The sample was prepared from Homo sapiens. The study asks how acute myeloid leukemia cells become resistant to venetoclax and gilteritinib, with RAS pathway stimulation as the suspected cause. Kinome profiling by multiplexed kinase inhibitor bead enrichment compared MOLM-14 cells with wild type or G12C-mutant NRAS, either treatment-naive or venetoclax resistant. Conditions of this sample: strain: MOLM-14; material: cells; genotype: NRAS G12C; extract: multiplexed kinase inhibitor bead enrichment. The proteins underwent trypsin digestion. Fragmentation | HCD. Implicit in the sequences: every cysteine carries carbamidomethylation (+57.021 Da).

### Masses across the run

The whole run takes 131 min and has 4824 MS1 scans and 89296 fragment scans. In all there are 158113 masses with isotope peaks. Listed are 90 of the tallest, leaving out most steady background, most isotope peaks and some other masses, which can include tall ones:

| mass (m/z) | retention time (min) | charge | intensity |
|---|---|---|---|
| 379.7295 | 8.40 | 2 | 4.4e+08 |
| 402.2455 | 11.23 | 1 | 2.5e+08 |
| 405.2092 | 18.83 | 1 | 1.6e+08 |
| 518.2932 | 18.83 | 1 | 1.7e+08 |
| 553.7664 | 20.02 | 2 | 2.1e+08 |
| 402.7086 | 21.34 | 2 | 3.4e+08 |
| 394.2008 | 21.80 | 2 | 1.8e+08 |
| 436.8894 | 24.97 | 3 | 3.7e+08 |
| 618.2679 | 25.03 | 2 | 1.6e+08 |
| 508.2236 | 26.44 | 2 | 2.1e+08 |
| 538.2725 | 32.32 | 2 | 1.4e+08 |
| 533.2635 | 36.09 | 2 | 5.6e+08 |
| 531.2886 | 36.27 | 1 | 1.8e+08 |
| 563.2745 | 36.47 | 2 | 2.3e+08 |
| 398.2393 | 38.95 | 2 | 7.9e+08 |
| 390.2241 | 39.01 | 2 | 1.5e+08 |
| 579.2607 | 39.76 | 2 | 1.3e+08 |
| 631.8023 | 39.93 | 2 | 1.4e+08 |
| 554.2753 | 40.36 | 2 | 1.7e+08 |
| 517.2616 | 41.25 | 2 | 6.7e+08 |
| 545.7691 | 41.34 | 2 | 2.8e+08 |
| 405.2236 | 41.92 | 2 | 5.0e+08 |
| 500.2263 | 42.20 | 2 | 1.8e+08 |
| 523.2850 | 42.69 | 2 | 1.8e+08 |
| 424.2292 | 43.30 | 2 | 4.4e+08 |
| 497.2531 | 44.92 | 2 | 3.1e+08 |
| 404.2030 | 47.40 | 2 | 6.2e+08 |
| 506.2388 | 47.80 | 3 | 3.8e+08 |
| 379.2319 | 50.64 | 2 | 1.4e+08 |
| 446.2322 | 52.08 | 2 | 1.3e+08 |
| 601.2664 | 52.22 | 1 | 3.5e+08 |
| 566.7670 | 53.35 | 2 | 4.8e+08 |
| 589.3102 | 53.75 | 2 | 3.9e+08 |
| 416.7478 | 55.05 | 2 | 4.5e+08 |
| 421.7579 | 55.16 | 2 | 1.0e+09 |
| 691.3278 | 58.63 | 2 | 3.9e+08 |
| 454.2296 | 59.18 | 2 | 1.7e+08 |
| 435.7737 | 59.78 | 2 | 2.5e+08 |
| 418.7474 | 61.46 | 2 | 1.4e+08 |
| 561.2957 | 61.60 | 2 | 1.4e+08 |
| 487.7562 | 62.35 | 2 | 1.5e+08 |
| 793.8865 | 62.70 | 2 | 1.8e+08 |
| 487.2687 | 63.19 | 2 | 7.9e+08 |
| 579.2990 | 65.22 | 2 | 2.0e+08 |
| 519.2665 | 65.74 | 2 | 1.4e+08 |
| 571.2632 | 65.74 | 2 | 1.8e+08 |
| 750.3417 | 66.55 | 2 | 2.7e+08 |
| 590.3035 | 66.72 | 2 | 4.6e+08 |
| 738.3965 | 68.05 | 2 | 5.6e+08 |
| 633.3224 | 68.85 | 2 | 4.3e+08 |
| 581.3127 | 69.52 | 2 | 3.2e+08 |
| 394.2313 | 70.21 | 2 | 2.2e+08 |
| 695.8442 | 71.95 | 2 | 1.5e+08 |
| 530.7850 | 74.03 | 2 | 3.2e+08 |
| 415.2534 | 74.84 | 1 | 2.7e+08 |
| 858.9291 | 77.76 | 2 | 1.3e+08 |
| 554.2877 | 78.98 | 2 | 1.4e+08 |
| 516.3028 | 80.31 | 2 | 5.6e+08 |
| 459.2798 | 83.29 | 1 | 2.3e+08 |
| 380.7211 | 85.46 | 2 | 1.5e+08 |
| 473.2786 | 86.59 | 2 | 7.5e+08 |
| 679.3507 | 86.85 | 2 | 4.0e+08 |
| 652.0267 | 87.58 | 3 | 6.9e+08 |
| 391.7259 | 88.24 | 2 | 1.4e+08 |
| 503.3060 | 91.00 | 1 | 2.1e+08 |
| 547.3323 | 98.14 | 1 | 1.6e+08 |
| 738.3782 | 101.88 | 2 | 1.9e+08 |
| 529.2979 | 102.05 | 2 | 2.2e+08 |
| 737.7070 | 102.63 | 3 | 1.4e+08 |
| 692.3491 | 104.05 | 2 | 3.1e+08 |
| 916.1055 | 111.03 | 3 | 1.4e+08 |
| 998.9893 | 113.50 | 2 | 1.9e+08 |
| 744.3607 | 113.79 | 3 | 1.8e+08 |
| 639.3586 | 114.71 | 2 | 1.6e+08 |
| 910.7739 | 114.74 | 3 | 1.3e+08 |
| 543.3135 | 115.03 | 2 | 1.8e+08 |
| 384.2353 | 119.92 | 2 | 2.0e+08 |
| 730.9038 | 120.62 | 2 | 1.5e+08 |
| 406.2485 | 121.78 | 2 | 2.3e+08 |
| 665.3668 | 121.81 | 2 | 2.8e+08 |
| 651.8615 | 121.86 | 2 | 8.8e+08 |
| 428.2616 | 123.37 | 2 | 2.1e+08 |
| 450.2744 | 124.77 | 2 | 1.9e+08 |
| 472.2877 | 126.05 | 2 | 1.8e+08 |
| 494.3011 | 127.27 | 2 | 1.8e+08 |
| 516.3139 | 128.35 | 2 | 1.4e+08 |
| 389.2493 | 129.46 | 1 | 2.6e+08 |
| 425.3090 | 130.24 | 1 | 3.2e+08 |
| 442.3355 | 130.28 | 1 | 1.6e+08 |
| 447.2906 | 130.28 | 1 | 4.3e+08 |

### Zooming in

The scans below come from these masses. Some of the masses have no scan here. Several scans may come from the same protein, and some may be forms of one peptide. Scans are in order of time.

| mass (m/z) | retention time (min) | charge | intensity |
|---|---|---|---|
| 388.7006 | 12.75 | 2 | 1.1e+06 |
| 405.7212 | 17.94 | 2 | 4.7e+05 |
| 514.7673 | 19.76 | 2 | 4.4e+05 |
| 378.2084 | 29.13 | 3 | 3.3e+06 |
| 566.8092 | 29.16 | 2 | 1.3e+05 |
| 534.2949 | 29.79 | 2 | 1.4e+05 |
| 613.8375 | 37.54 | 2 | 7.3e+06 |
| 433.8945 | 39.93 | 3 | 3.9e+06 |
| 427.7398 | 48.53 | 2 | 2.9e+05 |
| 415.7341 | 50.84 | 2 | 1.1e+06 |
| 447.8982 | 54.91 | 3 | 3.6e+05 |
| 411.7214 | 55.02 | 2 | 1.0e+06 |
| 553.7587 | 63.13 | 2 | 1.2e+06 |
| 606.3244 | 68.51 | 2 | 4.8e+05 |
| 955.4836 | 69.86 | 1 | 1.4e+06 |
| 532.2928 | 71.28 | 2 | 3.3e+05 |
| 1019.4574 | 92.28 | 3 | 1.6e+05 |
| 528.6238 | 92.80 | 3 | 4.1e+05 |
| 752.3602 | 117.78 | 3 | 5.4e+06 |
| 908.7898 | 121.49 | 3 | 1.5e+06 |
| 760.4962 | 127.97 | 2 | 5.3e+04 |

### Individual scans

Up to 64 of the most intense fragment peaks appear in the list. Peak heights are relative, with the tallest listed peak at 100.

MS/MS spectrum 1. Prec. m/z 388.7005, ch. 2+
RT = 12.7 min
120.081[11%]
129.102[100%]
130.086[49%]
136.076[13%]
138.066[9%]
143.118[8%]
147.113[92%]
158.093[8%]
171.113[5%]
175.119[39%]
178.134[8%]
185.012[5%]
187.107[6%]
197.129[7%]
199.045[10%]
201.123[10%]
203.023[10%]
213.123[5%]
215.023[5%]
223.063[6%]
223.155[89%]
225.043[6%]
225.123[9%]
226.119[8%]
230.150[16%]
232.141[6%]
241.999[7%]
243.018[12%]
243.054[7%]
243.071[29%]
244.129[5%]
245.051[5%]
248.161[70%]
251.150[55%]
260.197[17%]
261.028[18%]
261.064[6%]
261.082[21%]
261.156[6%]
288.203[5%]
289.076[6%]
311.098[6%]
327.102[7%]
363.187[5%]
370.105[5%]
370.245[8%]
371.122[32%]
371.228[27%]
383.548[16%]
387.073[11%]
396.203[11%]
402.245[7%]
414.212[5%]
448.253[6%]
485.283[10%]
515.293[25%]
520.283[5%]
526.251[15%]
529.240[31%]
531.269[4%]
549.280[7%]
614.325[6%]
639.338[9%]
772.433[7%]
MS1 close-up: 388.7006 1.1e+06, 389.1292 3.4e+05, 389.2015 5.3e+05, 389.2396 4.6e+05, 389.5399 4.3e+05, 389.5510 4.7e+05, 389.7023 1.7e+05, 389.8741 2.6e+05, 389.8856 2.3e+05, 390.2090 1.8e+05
Possible identities: no peptide assigned

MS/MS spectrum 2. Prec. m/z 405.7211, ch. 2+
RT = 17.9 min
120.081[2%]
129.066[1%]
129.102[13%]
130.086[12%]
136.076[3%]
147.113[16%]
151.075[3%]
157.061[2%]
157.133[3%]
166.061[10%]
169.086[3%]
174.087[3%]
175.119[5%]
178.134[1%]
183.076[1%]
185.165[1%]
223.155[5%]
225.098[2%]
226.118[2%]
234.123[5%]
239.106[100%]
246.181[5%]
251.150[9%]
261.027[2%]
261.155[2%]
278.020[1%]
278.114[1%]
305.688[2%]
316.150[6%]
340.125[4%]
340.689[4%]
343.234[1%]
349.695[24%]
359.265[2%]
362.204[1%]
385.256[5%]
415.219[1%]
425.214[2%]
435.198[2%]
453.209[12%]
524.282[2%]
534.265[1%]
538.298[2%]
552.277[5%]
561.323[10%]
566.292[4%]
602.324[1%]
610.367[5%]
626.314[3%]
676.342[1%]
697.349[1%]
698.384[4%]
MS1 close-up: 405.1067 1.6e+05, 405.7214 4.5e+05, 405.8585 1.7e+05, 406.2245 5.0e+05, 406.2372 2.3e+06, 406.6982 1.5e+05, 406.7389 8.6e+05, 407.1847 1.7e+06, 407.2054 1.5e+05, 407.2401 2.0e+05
Possible identities: unidentified

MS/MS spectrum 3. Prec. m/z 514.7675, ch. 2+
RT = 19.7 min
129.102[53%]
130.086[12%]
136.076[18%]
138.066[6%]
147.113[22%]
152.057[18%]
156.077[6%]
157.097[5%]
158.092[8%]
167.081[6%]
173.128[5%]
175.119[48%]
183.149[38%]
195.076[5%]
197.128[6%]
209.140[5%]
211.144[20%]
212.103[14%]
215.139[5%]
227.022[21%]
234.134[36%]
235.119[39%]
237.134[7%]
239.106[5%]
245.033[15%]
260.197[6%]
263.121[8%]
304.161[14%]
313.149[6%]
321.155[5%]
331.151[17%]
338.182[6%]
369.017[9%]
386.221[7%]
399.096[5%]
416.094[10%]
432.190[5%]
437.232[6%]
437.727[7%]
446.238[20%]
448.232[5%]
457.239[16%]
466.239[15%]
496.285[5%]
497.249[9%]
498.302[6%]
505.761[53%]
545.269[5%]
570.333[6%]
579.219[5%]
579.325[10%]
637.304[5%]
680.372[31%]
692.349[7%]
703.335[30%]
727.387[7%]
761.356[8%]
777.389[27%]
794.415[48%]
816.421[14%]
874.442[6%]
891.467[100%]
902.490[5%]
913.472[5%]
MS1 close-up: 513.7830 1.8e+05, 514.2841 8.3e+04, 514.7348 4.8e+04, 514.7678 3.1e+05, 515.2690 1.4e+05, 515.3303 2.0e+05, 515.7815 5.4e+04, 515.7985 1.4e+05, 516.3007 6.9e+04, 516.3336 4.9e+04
Possible identities:
  HPNTIQYR: firm, 99%
Protein: Serine/threonine-protein kinase TAO2 (TAOK2, Q9UL54)
Annotated peaks: imm(Y) 136.08, y1-NH3+ 158.09, y1+ 175.12, internal-TI-H2O 197.13, internal-PN 212.10, internal-TI 215.14, b2+ 235.12, internal-PNT 313.15, y2-NH3+ 321.16, b3-H2O+ 331.15, y2+ 338.18, y7-H2O++ 437.23, y7-NH3++ 437.73, y7++ 446.24, y3-H2O+ 448.23, internal-NTIQ 457.24, y3+ 466.24, prec-H2O++ 505.76, y4+ 579.33, y5+ 680.37, y6-NH3+ 777.39, y6+ 794.42, y7-NH3+ 874.44, y7+ 891.47

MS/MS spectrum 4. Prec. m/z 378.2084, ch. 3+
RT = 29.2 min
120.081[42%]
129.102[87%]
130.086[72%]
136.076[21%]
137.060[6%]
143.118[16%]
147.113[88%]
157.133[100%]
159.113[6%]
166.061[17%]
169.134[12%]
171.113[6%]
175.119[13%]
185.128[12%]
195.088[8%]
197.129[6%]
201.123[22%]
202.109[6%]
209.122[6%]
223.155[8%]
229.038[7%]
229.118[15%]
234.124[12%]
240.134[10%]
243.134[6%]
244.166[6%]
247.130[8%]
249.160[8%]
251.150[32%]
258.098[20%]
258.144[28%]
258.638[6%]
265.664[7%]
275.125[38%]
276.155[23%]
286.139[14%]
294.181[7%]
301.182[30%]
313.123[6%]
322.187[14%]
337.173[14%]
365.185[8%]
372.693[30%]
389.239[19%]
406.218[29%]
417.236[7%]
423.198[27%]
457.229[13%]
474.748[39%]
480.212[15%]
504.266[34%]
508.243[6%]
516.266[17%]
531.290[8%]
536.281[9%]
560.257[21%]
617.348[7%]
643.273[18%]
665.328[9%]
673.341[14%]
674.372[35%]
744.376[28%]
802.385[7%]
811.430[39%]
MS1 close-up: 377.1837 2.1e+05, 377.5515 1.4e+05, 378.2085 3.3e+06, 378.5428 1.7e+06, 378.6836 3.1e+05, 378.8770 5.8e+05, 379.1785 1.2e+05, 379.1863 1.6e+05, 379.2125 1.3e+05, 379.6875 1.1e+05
Possible identities:
  ALHHGIDLEK: firm, 99%
Protein: Aspartate--tRNA ligase, cytoplasmic (DARS1, P14868)
Annotated peaks: y1-H2O+ 129.10, y1-NH3+ 130.09, internal-GI-CO 143.12, y1+ 147.11, a2+ 157.13, internal-GI 171.11, b2+ 185.13, internal-HG 195.09, internal-ID-CO 201.12, internal-LH-CO 223.16, internal-ID 229.12, internal-LE 243.13, internal-HH-CO 247.13, internal-LH 251.15, y2-H2O+ 258.14, b5++ 258.64, internal-HH 275.13, y2+ 276.16, internal-GID 286.14, b3+ 322.19, b7++ 372.69, y3+ 389.24, y7++ 406.22, internal-HGID 423.20, y8++ 474.75, y4+ 504.27, b5+ 516.27, y9++ 531.29, y5+ 617.35, y6+ 674.37, b7+ 744.38, y7+ 811.43

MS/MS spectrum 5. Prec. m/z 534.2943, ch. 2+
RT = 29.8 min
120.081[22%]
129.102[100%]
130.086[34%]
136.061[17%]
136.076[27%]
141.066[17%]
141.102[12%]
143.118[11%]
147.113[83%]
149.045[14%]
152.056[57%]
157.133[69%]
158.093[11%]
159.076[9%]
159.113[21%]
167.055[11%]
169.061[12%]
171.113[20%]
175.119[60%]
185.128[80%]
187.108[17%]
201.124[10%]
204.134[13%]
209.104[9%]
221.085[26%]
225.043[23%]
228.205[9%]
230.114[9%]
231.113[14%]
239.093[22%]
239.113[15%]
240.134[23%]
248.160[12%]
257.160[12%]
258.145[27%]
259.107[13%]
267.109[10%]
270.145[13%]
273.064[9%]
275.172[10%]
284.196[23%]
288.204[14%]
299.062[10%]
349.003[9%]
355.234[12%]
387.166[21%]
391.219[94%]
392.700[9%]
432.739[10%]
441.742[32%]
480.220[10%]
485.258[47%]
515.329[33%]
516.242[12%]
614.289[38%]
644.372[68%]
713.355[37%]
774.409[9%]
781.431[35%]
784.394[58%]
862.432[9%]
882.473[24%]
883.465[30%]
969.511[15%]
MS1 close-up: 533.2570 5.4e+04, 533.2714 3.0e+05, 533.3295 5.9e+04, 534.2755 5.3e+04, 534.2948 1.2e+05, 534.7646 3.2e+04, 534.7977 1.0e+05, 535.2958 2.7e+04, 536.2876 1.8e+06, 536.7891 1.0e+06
Possible identities:
  ALVAVGDHASK: firm, 99%
Protein: Aspartate--tRNA ligase, cytoplasmic (DARS1, P14868)
Annotated peaks: y1-H2O+ 129.10, y1-NH3+ 130.09, y1+ 147.11, a2+ 157.13, b2+ 185.13, b3+ 284.20, b4+ 355.23, y8++ 392.70, y6+ 614.29, y7+ 713.36, y8+ 784.39, y9+ 883.47

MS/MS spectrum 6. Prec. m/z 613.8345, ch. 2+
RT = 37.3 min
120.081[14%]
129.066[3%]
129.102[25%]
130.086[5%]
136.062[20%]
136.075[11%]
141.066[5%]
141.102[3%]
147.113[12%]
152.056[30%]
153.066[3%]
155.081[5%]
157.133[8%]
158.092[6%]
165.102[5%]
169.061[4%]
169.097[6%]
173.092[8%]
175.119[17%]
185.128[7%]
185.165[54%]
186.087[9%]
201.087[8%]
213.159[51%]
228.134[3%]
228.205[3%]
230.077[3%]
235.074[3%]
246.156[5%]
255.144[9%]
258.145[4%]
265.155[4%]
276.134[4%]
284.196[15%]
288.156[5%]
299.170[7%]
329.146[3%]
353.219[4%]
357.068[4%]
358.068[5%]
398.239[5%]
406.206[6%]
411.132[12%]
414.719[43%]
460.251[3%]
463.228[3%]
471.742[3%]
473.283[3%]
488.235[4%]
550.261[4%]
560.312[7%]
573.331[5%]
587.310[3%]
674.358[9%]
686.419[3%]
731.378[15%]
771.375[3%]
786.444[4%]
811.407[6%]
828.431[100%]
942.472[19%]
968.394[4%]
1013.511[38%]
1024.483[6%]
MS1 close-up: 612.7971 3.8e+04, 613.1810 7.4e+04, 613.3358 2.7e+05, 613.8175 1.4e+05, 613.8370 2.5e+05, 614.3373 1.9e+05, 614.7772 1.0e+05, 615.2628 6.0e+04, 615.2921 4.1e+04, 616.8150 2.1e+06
Possible identities:
  VLANPGNSQVAR with an M+1 precursor: good, 90%
Protein: Importin subunit beta-1 (KPNB1, Q14974)
Annotated peaks: internal-PG 155.08, internal-LA-CO 157.13, y1-NH3+ 158.09, y1+ 175.12, internal-LA 185.13, a2+ 185.17, internal-AN 186.09, b2+ 213.16, internal-QV 228.13, y2+ 246.16, b3+ 284.20, internal-LAN 299.17, b4+ 398.24, y8-NH3++ 406.21, y8++ 414.72, y9-NH3++ 463.23, y9++ 471.74, y4+ 473.28, y5+ 560.31, y6+ 674.36, y7+ 731.38, y8-NH3+ 811.41, y8+ 828.43, y9+ 942.47, y10+ 1013.51

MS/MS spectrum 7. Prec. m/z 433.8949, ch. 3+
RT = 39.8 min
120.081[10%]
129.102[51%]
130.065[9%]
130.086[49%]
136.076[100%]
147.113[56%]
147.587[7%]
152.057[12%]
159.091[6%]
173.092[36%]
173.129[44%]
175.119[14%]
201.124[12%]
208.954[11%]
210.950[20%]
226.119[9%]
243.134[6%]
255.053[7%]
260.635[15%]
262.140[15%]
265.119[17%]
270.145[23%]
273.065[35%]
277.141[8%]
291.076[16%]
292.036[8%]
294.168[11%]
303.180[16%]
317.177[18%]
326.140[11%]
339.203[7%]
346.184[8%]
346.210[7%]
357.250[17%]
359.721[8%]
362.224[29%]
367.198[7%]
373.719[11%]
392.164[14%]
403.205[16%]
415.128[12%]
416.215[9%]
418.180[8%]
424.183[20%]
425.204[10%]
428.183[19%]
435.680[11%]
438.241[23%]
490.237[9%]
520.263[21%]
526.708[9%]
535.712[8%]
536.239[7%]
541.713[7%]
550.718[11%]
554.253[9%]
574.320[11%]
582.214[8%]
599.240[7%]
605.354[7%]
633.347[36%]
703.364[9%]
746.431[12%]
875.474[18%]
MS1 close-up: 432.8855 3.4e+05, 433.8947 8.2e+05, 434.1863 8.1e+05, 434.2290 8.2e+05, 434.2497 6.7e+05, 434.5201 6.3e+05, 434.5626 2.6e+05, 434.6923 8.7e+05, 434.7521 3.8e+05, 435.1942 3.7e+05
Possible identities:
  HRPELIEYDK: firm, 99%
Protein: Alpha-actinin-4 (ACTN4, O43707)
Annotated peaks: y1-H2O+ 129.10, y1-NH3+ 130.09, imm(Y) 136.08, y1+ 147.11, b2++ 147.59, b4++ 260.64, y2+ 262.14, b2-NH3+ 277.14, b2+ 294.17, b5++ 317.18, b6++ 373.72, y3+ 425.20, b7++ 438.24, b4+ 520.26, y4-H2O+ 536.24, a5+ 605.35, b5+ 633.35, b6+ 746.43, b7+ 875.47

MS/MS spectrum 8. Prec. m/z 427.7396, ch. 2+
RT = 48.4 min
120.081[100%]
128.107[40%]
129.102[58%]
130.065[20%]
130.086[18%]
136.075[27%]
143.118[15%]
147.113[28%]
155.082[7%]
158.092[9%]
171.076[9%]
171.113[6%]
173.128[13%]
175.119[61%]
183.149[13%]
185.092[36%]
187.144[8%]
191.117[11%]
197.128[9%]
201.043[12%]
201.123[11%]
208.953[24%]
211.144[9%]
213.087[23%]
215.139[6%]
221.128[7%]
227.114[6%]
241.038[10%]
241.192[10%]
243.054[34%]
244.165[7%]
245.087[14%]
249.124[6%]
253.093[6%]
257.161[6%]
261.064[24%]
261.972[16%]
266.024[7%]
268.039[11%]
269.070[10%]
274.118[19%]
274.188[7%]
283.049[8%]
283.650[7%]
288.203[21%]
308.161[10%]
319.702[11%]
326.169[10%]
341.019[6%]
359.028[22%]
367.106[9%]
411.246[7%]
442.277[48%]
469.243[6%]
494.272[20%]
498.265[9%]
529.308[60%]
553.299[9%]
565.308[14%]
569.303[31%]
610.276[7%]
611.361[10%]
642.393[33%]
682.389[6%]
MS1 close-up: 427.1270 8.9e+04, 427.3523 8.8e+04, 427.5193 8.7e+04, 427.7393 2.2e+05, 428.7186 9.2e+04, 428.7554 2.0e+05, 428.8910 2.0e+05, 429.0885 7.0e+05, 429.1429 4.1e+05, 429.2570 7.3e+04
Possible identities:
  DPLSPAVR: firm, 98%
Protein: Mitochondrial fission regulator 2 (MTFR2, Q6P444)
Annotated peaks: y1-NH3+ 158.09, y1+ 175.12, a2+ 185.09, b2+ 213.09, y2-NH3+ 257.16, y2+ 274.19, b3-H2O+ 308.16, b3+ 326.17, y4+ 442.28, y5+ 529.31, y6+ 642.39

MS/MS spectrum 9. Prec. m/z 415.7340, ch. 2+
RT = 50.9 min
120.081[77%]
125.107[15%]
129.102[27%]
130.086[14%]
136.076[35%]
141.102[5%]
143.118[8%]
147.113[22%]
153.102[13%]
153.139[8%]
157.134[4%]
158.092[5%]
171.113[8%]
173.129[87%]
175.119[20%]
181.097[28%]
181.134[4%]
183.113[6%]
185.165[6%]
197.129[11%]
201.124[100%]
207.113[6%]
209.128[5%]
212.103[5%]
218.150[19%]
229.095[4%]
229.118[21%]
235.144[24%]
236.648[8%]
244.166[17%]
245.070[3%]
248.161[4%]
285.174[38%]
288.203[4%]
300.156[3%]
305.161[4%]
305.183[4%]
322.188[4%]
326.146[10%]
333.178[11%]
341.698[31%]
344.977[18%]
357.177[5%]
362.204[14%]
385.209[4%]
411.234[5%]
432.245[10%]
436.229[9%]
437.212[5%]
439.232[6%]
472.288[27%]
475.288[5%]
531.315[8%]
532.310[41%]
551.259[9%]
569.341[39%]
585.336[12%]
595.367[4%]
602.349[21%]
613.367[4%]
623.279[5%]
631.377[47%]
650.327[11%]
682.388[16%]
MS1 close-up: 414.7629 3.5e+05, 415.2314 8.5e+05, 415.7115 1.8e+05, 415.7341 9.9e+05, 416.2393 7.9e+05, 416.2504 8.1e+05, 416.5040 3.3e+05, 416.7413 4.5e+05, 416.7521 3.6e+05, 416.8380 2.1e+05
Possible identities:
  DLAVVDAK: firm, 99%
Protein: Exocyst complex component 1 (EXOC1, Q9NV70)
Annotated peaks: y1-H2O+ 129.10, y1-NH3+ 130.09, y1+ 147.11, a2+ 201.12, y2+ 218.15, b2+ 229.12, b3+ 300.16, y3+ 333.18, internal-AVVD 385.21, y4+ 432.25, y5+ 531.32, y6+ 602.35

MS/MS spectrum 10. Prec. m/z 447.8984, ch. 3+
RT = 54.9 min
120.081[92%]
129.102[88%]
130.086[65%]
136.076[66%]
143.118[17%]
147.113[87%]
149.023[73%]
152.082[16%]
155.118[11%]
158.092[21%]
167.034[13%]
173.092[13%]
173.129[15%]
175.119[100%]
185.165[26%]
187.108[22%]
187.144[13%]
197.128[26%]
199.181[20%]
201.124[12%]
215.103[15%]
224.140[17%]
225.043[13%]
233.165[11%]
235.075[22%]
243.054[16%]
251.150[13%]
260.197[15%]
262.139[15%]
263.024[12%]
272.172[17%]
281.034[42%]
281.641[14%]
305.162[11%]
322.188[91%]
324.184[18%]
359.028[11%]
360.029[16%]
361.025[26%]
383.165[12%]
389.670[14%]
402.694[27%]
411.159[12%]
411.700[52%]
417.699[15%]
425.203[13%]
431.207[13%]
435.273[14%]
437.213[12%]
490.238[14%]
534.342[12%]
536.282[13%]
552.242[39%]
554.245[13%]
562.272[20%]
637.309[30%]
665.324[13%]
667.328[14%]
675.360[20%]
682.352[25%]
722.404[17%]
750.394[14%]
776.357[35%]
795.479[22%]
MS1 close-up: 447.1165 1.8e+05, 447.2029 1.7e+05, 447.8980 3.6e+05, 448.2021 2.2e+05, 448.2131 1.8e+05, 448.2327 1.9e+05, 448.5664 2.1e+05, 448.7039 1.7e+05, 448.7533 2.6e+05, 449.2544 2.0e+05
Possible identities:
  (ac)-HRPELIEYDK: speculative, 35%
  something unlisted: fair, 65%
Protein: Alpha-actinin-4 (ACTN4, O43707), if the peptide is right
Annotated peaks: y1-H2O+ 129.10, y1-NH3+ 130.09, imm(Y) 136.08, y1+ 147.11, a1+ 152.08, y2+ 262.14, b4++ 281.64, y3+ 425.20, y4+ 554.25, b4+ 562.27, y5+ 667.33, b5+ 675.36

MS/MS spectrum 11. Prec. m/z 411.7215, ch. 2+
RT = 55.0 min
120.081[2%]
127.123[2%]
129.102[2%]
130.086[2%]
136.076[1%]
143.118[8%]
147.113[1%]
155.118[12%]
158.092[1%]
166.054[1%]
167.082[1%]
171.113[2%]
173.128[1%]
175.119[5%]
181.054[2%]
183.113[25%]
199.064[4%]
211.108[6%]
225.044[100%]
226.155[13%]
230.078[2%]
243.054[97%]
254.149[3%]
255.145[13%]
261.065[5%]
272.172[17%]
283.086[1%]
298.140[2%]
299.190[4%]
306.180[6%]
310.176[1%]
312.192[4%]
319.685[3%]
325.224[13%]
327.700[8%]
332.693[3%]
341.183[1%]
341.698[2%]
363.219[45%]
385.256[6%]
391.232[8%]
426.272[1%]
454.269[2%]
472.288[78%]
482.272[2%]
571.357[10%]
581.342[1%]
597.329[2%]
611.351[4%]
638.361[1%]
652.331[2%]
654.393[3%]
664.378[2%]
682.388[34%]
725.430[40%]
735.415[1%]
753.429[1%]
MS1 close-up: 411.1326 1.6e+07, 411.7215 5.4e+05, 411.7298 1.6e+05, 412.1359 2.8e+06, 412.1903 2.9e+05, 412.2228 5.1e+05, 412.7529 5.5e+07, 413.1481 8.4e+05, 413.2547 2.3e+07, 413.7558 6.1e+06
Possible identities:
  GLDNLYK: fair, 70%
  something unlisted: speculative, 30%
Protein: Exocyst complex component 1 (EXOC1, Q9NV70), if the peptide is right
Annotated peaks: y1-H2O+ 129.10, y1-NH3+ 130.09, imm(Y) 136.08, a2+ 143.12, y1+ 147.11, b2+ 171.11, y2+ 310.18, y5+ 652.33

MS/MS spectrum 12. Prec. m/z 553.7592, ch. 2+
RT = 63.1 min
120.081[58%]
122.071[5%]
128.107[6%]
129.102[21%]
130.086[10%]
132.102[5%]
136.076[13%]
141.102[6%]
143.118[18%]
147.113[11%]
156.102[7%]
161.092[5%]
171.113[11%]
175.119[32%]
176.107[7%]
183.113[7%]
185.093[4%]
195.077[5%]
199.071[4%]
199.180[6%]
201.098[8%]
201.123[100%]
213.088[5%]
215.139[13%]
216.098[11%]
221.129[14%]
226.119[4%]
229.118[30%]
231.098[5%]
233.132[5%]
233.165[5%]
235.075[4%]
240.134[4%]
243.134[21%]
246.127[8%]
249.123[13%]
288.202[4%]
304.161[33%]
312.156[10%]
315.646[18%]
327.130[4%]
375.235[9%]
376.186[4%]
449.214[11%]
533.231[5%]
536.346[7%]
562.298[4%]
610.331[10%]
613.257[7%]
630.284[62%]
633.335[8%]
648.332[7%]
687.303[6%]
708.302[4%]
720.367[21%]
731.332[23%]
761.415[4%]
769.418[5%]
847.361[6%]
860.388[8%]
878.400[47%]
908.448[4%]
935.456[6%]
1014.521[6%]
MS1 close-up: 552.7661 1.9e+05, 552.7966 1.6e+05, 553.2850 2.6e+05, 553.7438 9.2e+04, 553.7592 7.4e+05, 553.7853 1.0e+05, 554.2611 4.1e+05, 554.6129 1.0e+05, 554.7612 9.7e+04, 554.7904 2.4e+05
Possible identities:
  DIFTPNDER: firm, 99%
Protein: Exocyst complex component 1 (EXOC1, Q9NV70)
Annotated peaks: imm(F) 120.08, y1+ 175.12, a2+ 201.12, internal-FT-CO 221.13, b2+ 229.12, internal-FT 249.12, y2+ 304.16, y5++ 315.65, internal-PND 327.13, b3+ 376.19, y4+ 533.23, y5-NH3+ 613.26, y5+ 630.28, y6+ 731.33, y7-H2O+ 860.39, y7+ 878.40

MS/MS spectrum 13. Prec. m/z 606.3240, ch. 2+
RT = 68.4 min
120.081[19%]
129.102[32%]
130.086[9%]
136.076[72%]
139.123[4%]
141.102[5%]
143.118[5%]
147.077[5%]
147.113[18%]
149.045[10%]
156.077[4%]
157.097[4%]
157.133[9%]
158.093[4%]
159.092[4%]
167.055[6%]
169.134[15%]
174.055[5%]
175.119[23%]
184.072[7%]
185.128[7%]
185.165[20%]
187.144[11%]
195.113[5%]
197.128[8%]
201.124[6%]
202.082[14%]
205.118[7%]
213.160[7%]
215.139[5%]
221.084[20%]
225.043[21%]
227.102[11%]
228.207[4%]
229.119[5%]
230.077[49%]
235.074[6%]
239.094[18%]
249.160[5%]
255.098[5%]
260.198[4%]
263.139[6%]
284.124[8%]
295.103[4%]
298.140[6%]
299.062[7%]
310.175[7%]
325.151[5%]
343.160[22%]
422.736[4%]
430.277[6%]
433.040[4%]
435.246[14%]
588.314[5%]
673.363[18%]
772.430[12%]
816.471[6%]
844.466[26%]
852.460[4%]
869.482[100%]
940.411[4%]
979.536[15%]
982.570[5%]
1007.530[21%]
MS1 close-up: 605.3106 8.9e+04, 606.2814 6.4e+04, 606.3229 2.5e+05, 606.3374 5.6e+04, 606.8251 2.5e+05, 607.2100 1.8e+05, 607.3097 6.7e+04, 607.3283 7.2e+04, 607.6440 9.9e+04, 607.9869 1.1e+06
Possible identities:
  NDLPVNEAAIR: firm, 99%
Protein: Mitochondrial fission regulator 2 (MTFR2, Q6P444)
Annotated peaks: y1-NH3+ 158.09, y1+ 175.12, a2+ 202.08, b2+ 230.08, b3-H2O+ 325.15, b3+ 343.16, y4+ 430.28, y8++ 435.25, y6+ 673.36, y7+ 772.43, y8-NH3+ 852.46, y8+ 869.48, y9+ 982.57

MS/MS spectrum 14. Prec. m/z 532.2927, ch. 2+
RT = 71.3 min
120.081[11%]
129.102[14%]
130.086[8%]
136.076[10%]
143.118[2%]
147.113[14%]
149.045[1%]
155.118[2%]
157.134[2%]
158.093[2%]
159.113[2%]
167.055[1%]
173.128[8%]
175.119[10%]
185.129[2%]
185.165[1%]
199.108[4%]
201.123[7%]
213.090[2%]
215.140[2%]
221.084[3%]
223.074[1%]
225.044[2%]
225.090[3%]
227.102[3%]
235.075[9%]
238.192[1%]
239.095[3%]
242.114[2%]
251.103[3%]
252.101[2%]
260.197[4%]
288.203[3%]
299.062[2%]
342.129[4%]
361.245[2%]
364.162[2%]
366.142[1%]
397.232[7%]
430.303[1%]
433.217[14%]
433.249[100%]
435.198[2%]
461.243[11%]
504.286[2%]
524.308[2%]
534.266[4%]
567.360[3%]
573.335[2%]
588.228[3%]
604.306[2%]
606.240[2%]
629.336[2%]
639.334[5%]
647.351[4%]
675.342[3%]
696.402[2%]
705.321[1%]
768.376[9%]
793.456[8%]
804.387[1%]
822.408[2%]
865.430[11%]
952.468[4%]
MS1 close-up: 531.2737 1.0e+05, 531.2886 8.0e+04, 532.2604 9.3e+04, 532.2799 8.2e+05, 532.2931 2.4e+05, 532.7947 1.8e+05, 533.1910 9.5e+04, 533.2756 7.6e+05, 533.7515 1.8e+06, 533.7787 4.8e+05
Possible identities:
  (ac)-DLPEHAVLK: speculative, 35%
  something unlisted: fair, 65%
Protein: Heterogeneous nuclear ribonucleoprotein U (HNRNPU, Q00839), if the peptide is right
Annotated peaks: y1-H2O+ 129.10, y1-NH3+ 130.09, y1+ 147.11, y2+ 260.20, y7++ 397.23, y4+ 430.30, y5+ 567.36, y6+ 696.40, b6+ 705.32, y7+ 793.46, b7+ 804.39

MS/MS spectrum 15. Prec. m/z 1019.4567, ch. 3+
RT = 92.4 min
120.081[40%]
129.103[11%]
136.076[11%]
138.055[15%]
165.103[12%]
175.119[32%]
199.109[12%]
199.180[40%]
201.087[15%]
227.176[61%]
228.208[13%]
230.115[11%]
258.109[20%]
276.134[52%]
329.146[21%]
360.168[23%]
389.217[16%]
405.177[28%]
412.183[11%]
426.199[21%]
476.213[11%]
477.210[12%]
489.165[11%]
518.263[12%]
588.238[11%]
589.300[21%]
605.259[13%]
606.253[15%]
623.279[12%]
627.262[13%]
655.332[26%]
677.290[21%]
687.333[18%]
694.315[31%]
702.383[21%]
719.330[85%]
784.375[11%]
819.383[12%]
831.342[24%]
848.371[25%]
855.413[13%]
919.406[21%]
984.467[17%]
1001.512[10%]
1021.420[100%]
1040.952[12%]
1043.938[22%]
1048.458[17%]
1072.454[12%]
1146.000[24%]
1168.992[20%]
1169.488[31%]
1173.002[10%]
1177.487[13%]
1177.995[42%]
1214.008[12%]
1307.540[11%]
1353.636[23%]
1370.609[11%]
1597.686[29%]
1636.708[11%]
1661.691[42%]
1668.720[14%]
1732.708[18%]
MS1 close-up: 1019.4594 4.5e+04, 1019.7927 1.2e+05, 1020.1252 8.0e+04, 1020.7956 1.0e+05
Possible identities:
  ILFQEAPNGPGAEAPEEEEEAEPYM(ox)HR: firm, 99%
Protein: Serine/threonine-protein kinase TAO2 (TAOK2, Q9UL54)
Annotated peaks: imm(F) 120.08, imm(Y) 136.08, y1+ 175.12, a2+ 199.18, internal-EA 201.09, b2+ 227.18, internal-QE-CO 230.12, internal-QE 258.11, internal-FQ 276.13, internal-QEA 329.15, y5++ 360.17, internal-LFQ 389.22, internal-FQE 405.18, internal-EAPN 412.18, internal-QEAP 426.20, internal-FQEA 476.21, internal-LFQE 518.26, y5-CH4SO+ 655.33, b6+ 702.38, y5+ 719.33, y6-CH4SO+ 784.38, y13++ 831.34, y6+ 848.37, y7-CH4SO+ 855.41, y7+ 919.41, y18++ 1043.94, y8+ 1048.46, y19++ 1072.45, y21-CH4SO++ 1146.00, y21-H2O++ 1168.99, y21-NH3++ 1169.49, y9+ 1177.49, y21++ 1178.00, y13-CH4SO+ 1597.69, y13+ 1661.69, y14-CH4SO+ 1668.72, y14+ 1732.71

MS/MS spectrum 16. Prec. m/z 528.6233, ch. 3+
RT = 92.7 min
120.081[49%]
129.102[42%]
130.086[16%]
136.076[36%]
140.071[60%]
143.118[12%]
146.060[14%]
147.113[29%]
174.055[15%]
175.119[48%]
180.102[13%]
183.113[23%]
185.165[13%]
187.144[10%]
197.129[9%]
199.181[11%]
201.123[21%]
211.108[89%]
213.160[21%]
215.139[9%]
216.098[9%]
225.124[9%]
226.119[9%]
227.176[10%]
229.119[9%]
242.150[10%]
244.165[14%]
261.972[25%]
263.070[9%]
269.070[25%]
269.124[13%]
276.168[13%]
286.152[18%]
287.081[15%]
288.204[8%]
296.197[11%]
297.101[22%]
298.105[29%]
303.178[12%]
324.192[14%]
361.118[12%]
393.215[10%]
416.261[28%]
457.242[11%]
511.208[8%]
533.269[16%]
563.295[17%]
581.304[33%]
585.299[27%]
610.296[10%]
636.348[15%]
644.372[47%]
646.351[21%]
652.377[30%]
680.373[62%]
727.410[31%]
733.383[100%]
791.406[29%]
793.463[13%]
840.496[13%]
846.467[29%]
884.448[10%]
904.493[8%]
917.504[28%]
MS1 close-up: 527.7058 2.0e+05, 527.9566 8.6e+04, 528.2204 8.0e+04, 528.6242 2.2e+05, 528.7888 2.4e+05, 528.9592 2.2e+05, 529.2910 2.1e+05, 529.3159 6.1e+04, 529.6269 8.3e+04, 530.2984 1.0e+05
Possible identities:
  ERPPTVIM(ox)DLIQR: firm, 99%
Protein: Serine/threonine-protein kinase TAO2 (TAOK2, Q9UL54)
Annotated peaks: y1+ 175.12, b2-NH3+ 269.12, b2+ 286.15, y2+ 303.18, y3+ 416.26, b5-H2O+ 563.30, b5+ 581.30, y5+ 644.37, a6+ 652.38, b6+ 680.37, y6-CH4SO+ 727.41, y6+ 791.41, b7+ 793.46, y7-CH4SO+ 840.50, y7+ 904.49

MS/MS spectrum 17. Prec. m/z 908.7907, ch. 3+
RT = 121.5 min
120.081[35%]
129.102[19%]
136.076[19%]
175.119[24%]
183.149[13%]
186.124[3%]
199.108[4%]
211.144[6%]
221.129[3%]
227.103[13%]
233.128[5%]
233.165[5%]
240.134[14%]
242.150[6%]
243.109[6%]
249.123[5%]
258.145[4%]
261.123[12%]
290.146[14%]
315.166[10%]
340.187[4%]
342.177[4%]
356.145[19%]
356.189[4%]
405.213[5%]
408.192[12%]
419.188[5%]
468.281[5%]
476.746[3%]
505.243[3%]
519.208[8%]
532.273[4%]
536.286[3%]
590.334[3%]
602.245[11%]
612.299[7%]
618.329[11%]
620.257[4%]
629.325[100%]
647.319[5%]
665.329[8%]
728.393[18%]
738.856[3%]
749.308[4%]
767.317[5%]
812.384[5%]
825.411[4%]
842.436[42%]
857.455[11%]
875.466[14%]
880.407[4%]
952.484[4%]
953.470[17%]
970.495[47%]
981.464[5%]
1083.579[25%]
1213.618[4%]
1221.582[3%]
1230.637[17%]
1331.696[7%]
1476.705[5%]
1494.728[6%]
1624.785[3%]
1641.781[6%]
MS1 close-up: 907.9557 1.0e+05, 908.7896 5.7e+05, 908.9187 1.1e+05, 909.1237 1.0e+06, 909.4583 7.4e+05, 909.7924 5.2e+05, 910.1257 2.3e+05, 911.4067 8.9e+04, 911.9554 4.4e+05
Possible identities:
  EKPYFPIPEEYTFIQNVPLEDR: firm, 99%
Protein: Heterogeneous nuclear ribonucleoprotein U (HNRNPU, Q00839)
Annotated peaks: imm(F) 120.08, imm(Y) 136.08, y1+ 175.12, internal-PI-CO 183.15, internal-PE-CO 199.11, internal-PI 211.14, internal-TF-CO 221.13, internal-PE 227.10, internal-PY-CO 233.13, b2-H2O+ 240.13, internal-IQ 242.15, internal-QN 243.11, internal-TF 249.12, b2+ 258.15, internal-PY 261.12, y2+ 290.15, y5++ 315.17, internal-IPE 340.19, internal-QNV 342.18, internal-PEE 356.15, y6-NH3++ 356.19, internal-PYF 408.19, y3+ 419.19, y8-H2O++ 476.75, internal-PYFP 505.24, internal-PEEY 519.21, y4+ 532.27, internal-KPYF 536.29, y5-NH3+ 612.30, internal-PYFPI 618.33, internal-PEEYT 620.26, y5+ 629.33, b5-H2O+ 647.32, b5+ 665.33, y6+ 728.39, b12-H2O++ 738.86, b13-H2O++ 812.38, y7-NH3+ 825.41, y7+ 842.44, b7-H2O+ 857.46, b7+ 875.47, y8-H2O+ 952.48, y8-NH3+ 953.47, y8+ 970.50, y9+ 1083.58, y10-NH3+ 1213.62, y10+ 1230.64, y11+ 1331.70, b12-H2O+ 1476.71, b12+ 1494.73, b13+ 1641.78

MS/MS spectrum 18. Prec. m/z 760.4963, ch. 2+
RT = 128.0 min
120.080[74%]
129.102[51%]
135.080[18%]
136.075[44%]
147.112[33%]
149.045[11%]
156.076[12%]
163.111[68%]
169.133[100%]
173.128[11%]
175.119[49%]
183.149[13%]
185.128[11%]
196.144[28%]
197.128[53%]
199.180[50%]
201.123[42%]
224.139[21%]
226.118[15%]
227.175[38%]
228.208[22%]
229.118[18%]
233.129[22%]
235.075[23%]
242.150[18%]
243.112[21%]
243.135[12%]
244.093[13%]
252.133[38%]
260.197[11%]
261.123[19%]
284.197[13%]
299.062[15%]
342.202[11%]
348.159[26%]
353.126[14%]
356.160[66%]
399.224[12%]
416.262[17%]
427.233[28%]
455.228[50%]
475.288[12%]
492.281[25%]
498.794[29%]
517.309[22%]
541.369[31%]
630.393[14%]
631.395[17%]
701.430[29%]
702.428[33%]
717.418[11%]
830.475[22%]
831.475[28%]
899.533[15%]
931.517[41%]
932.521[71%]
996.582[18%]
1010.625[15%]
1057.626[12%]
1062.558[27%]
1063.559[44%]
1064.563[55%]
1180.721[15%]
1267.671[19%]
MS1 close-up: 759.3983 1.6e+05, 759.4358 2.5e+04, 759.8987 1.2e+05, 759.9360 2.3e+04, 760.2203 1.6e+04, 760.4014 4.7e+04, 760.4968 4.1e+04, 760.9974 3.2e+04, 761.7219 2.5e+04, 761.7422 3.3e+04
Possible identities:
  LLLGIDILQPAIIK: fair, 75%
  something unlisted: speculative, 25%
Protein: Fanconi anemia group D2 protein (FANCD2, Q9BXW9), if the peptide is right
Annotated peaks: y1-H2O+ 129.10, y1+ 147.11, a2+ 199.18, b2+ 227.18, y2+ 260.20, y5+ 541.37, y9+ 1010.63, y11+ 1180.72

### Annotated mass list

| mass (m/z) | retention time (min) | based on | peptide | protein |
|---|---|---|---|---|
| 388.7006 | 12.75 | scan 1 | unlabelled | - |
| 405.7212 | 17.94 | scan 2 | unlabelled | - |
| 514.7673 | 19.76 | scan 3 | HPNTIQYR | TAOK2 |
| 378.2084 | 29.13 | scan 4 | ALHHGIDLEK | DARS1 |
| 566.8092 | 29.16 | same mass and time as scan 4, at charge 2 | ALHHGIDLEK | DARS1 |
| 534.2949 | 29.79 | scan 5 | ALVAVGDHASK | DARS1 |
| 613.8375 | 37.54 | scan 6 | VLANPGNSQVAR with an M+1 precursor | KPNB1 |
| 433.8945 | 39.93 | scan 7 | HRPELIEYDK | ACTN4 |
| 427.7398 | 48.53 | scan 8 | DPLSPAVR | MTFR2 |
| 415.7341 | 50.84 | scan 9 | DLAVVDAK | EXOC1 |
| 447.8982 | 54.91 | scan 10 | (ac)-HRPELIEYDK (only a guess) | ACTN4, if the peptide is right |
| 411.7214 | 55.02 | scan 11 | GLDNLYK (uncertain) | EXOC1, if the peptide is right |
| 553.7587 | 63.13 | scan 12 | DIFTPNDER | EXOC1 |
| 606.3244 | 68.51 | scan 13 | NDLPVNEAAIR | MTFR2 |
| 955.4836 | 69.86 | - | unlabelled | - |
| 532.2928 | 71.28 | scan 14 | (ac)-DLPEHAVLK (only a guess) | HNRNPU, if the peptide is right |
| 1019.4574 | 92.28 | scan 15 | ILFQEAPNGPGAEAPEEEEEAEPYM(ox)HR | TAOK2 |
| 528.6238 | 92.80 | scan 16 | ERPPTVIM(ox)DLIQR | TAOK2 |
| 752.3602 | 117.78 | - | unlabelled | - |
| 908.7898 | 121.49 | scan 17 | EKPYFPIPEEYTFIQNVPLEDR | HNRNPU |
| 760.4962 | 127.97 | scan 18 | LLLGIDILQPAIIK (uncertain) | FANCD2, if the peptide is right |

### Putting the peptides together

- Scans 3, 15 and 16: 3 peptides of Serine/threonine-protein kinase TAO2 (TAOK2, Q9UL54). These scans cover residues 85-92, 284-296 and 315-341 of its 1235 residues.
- Scans 4 and 5: 2 peptides of Aspartate--tRNA ligase, cytoplasmic (DARS1, P14868). These scans cover residues 89-99 and 442-451 of its 501 residues.
- Scans 8 and 13: 2 peptides of Mitochondrial fission regulator 2 (MTFR2, Q6P444). These scans cover residues 116-123 and 130-140 of its 385 residues.
- Scans 9 and 12: 2 peptides of Exocyst complex component 1 (EXOC1, Q9NV70). These scans cover residues 11-19 and 74-81 of its 894 residues. Scan 11 may belong here too.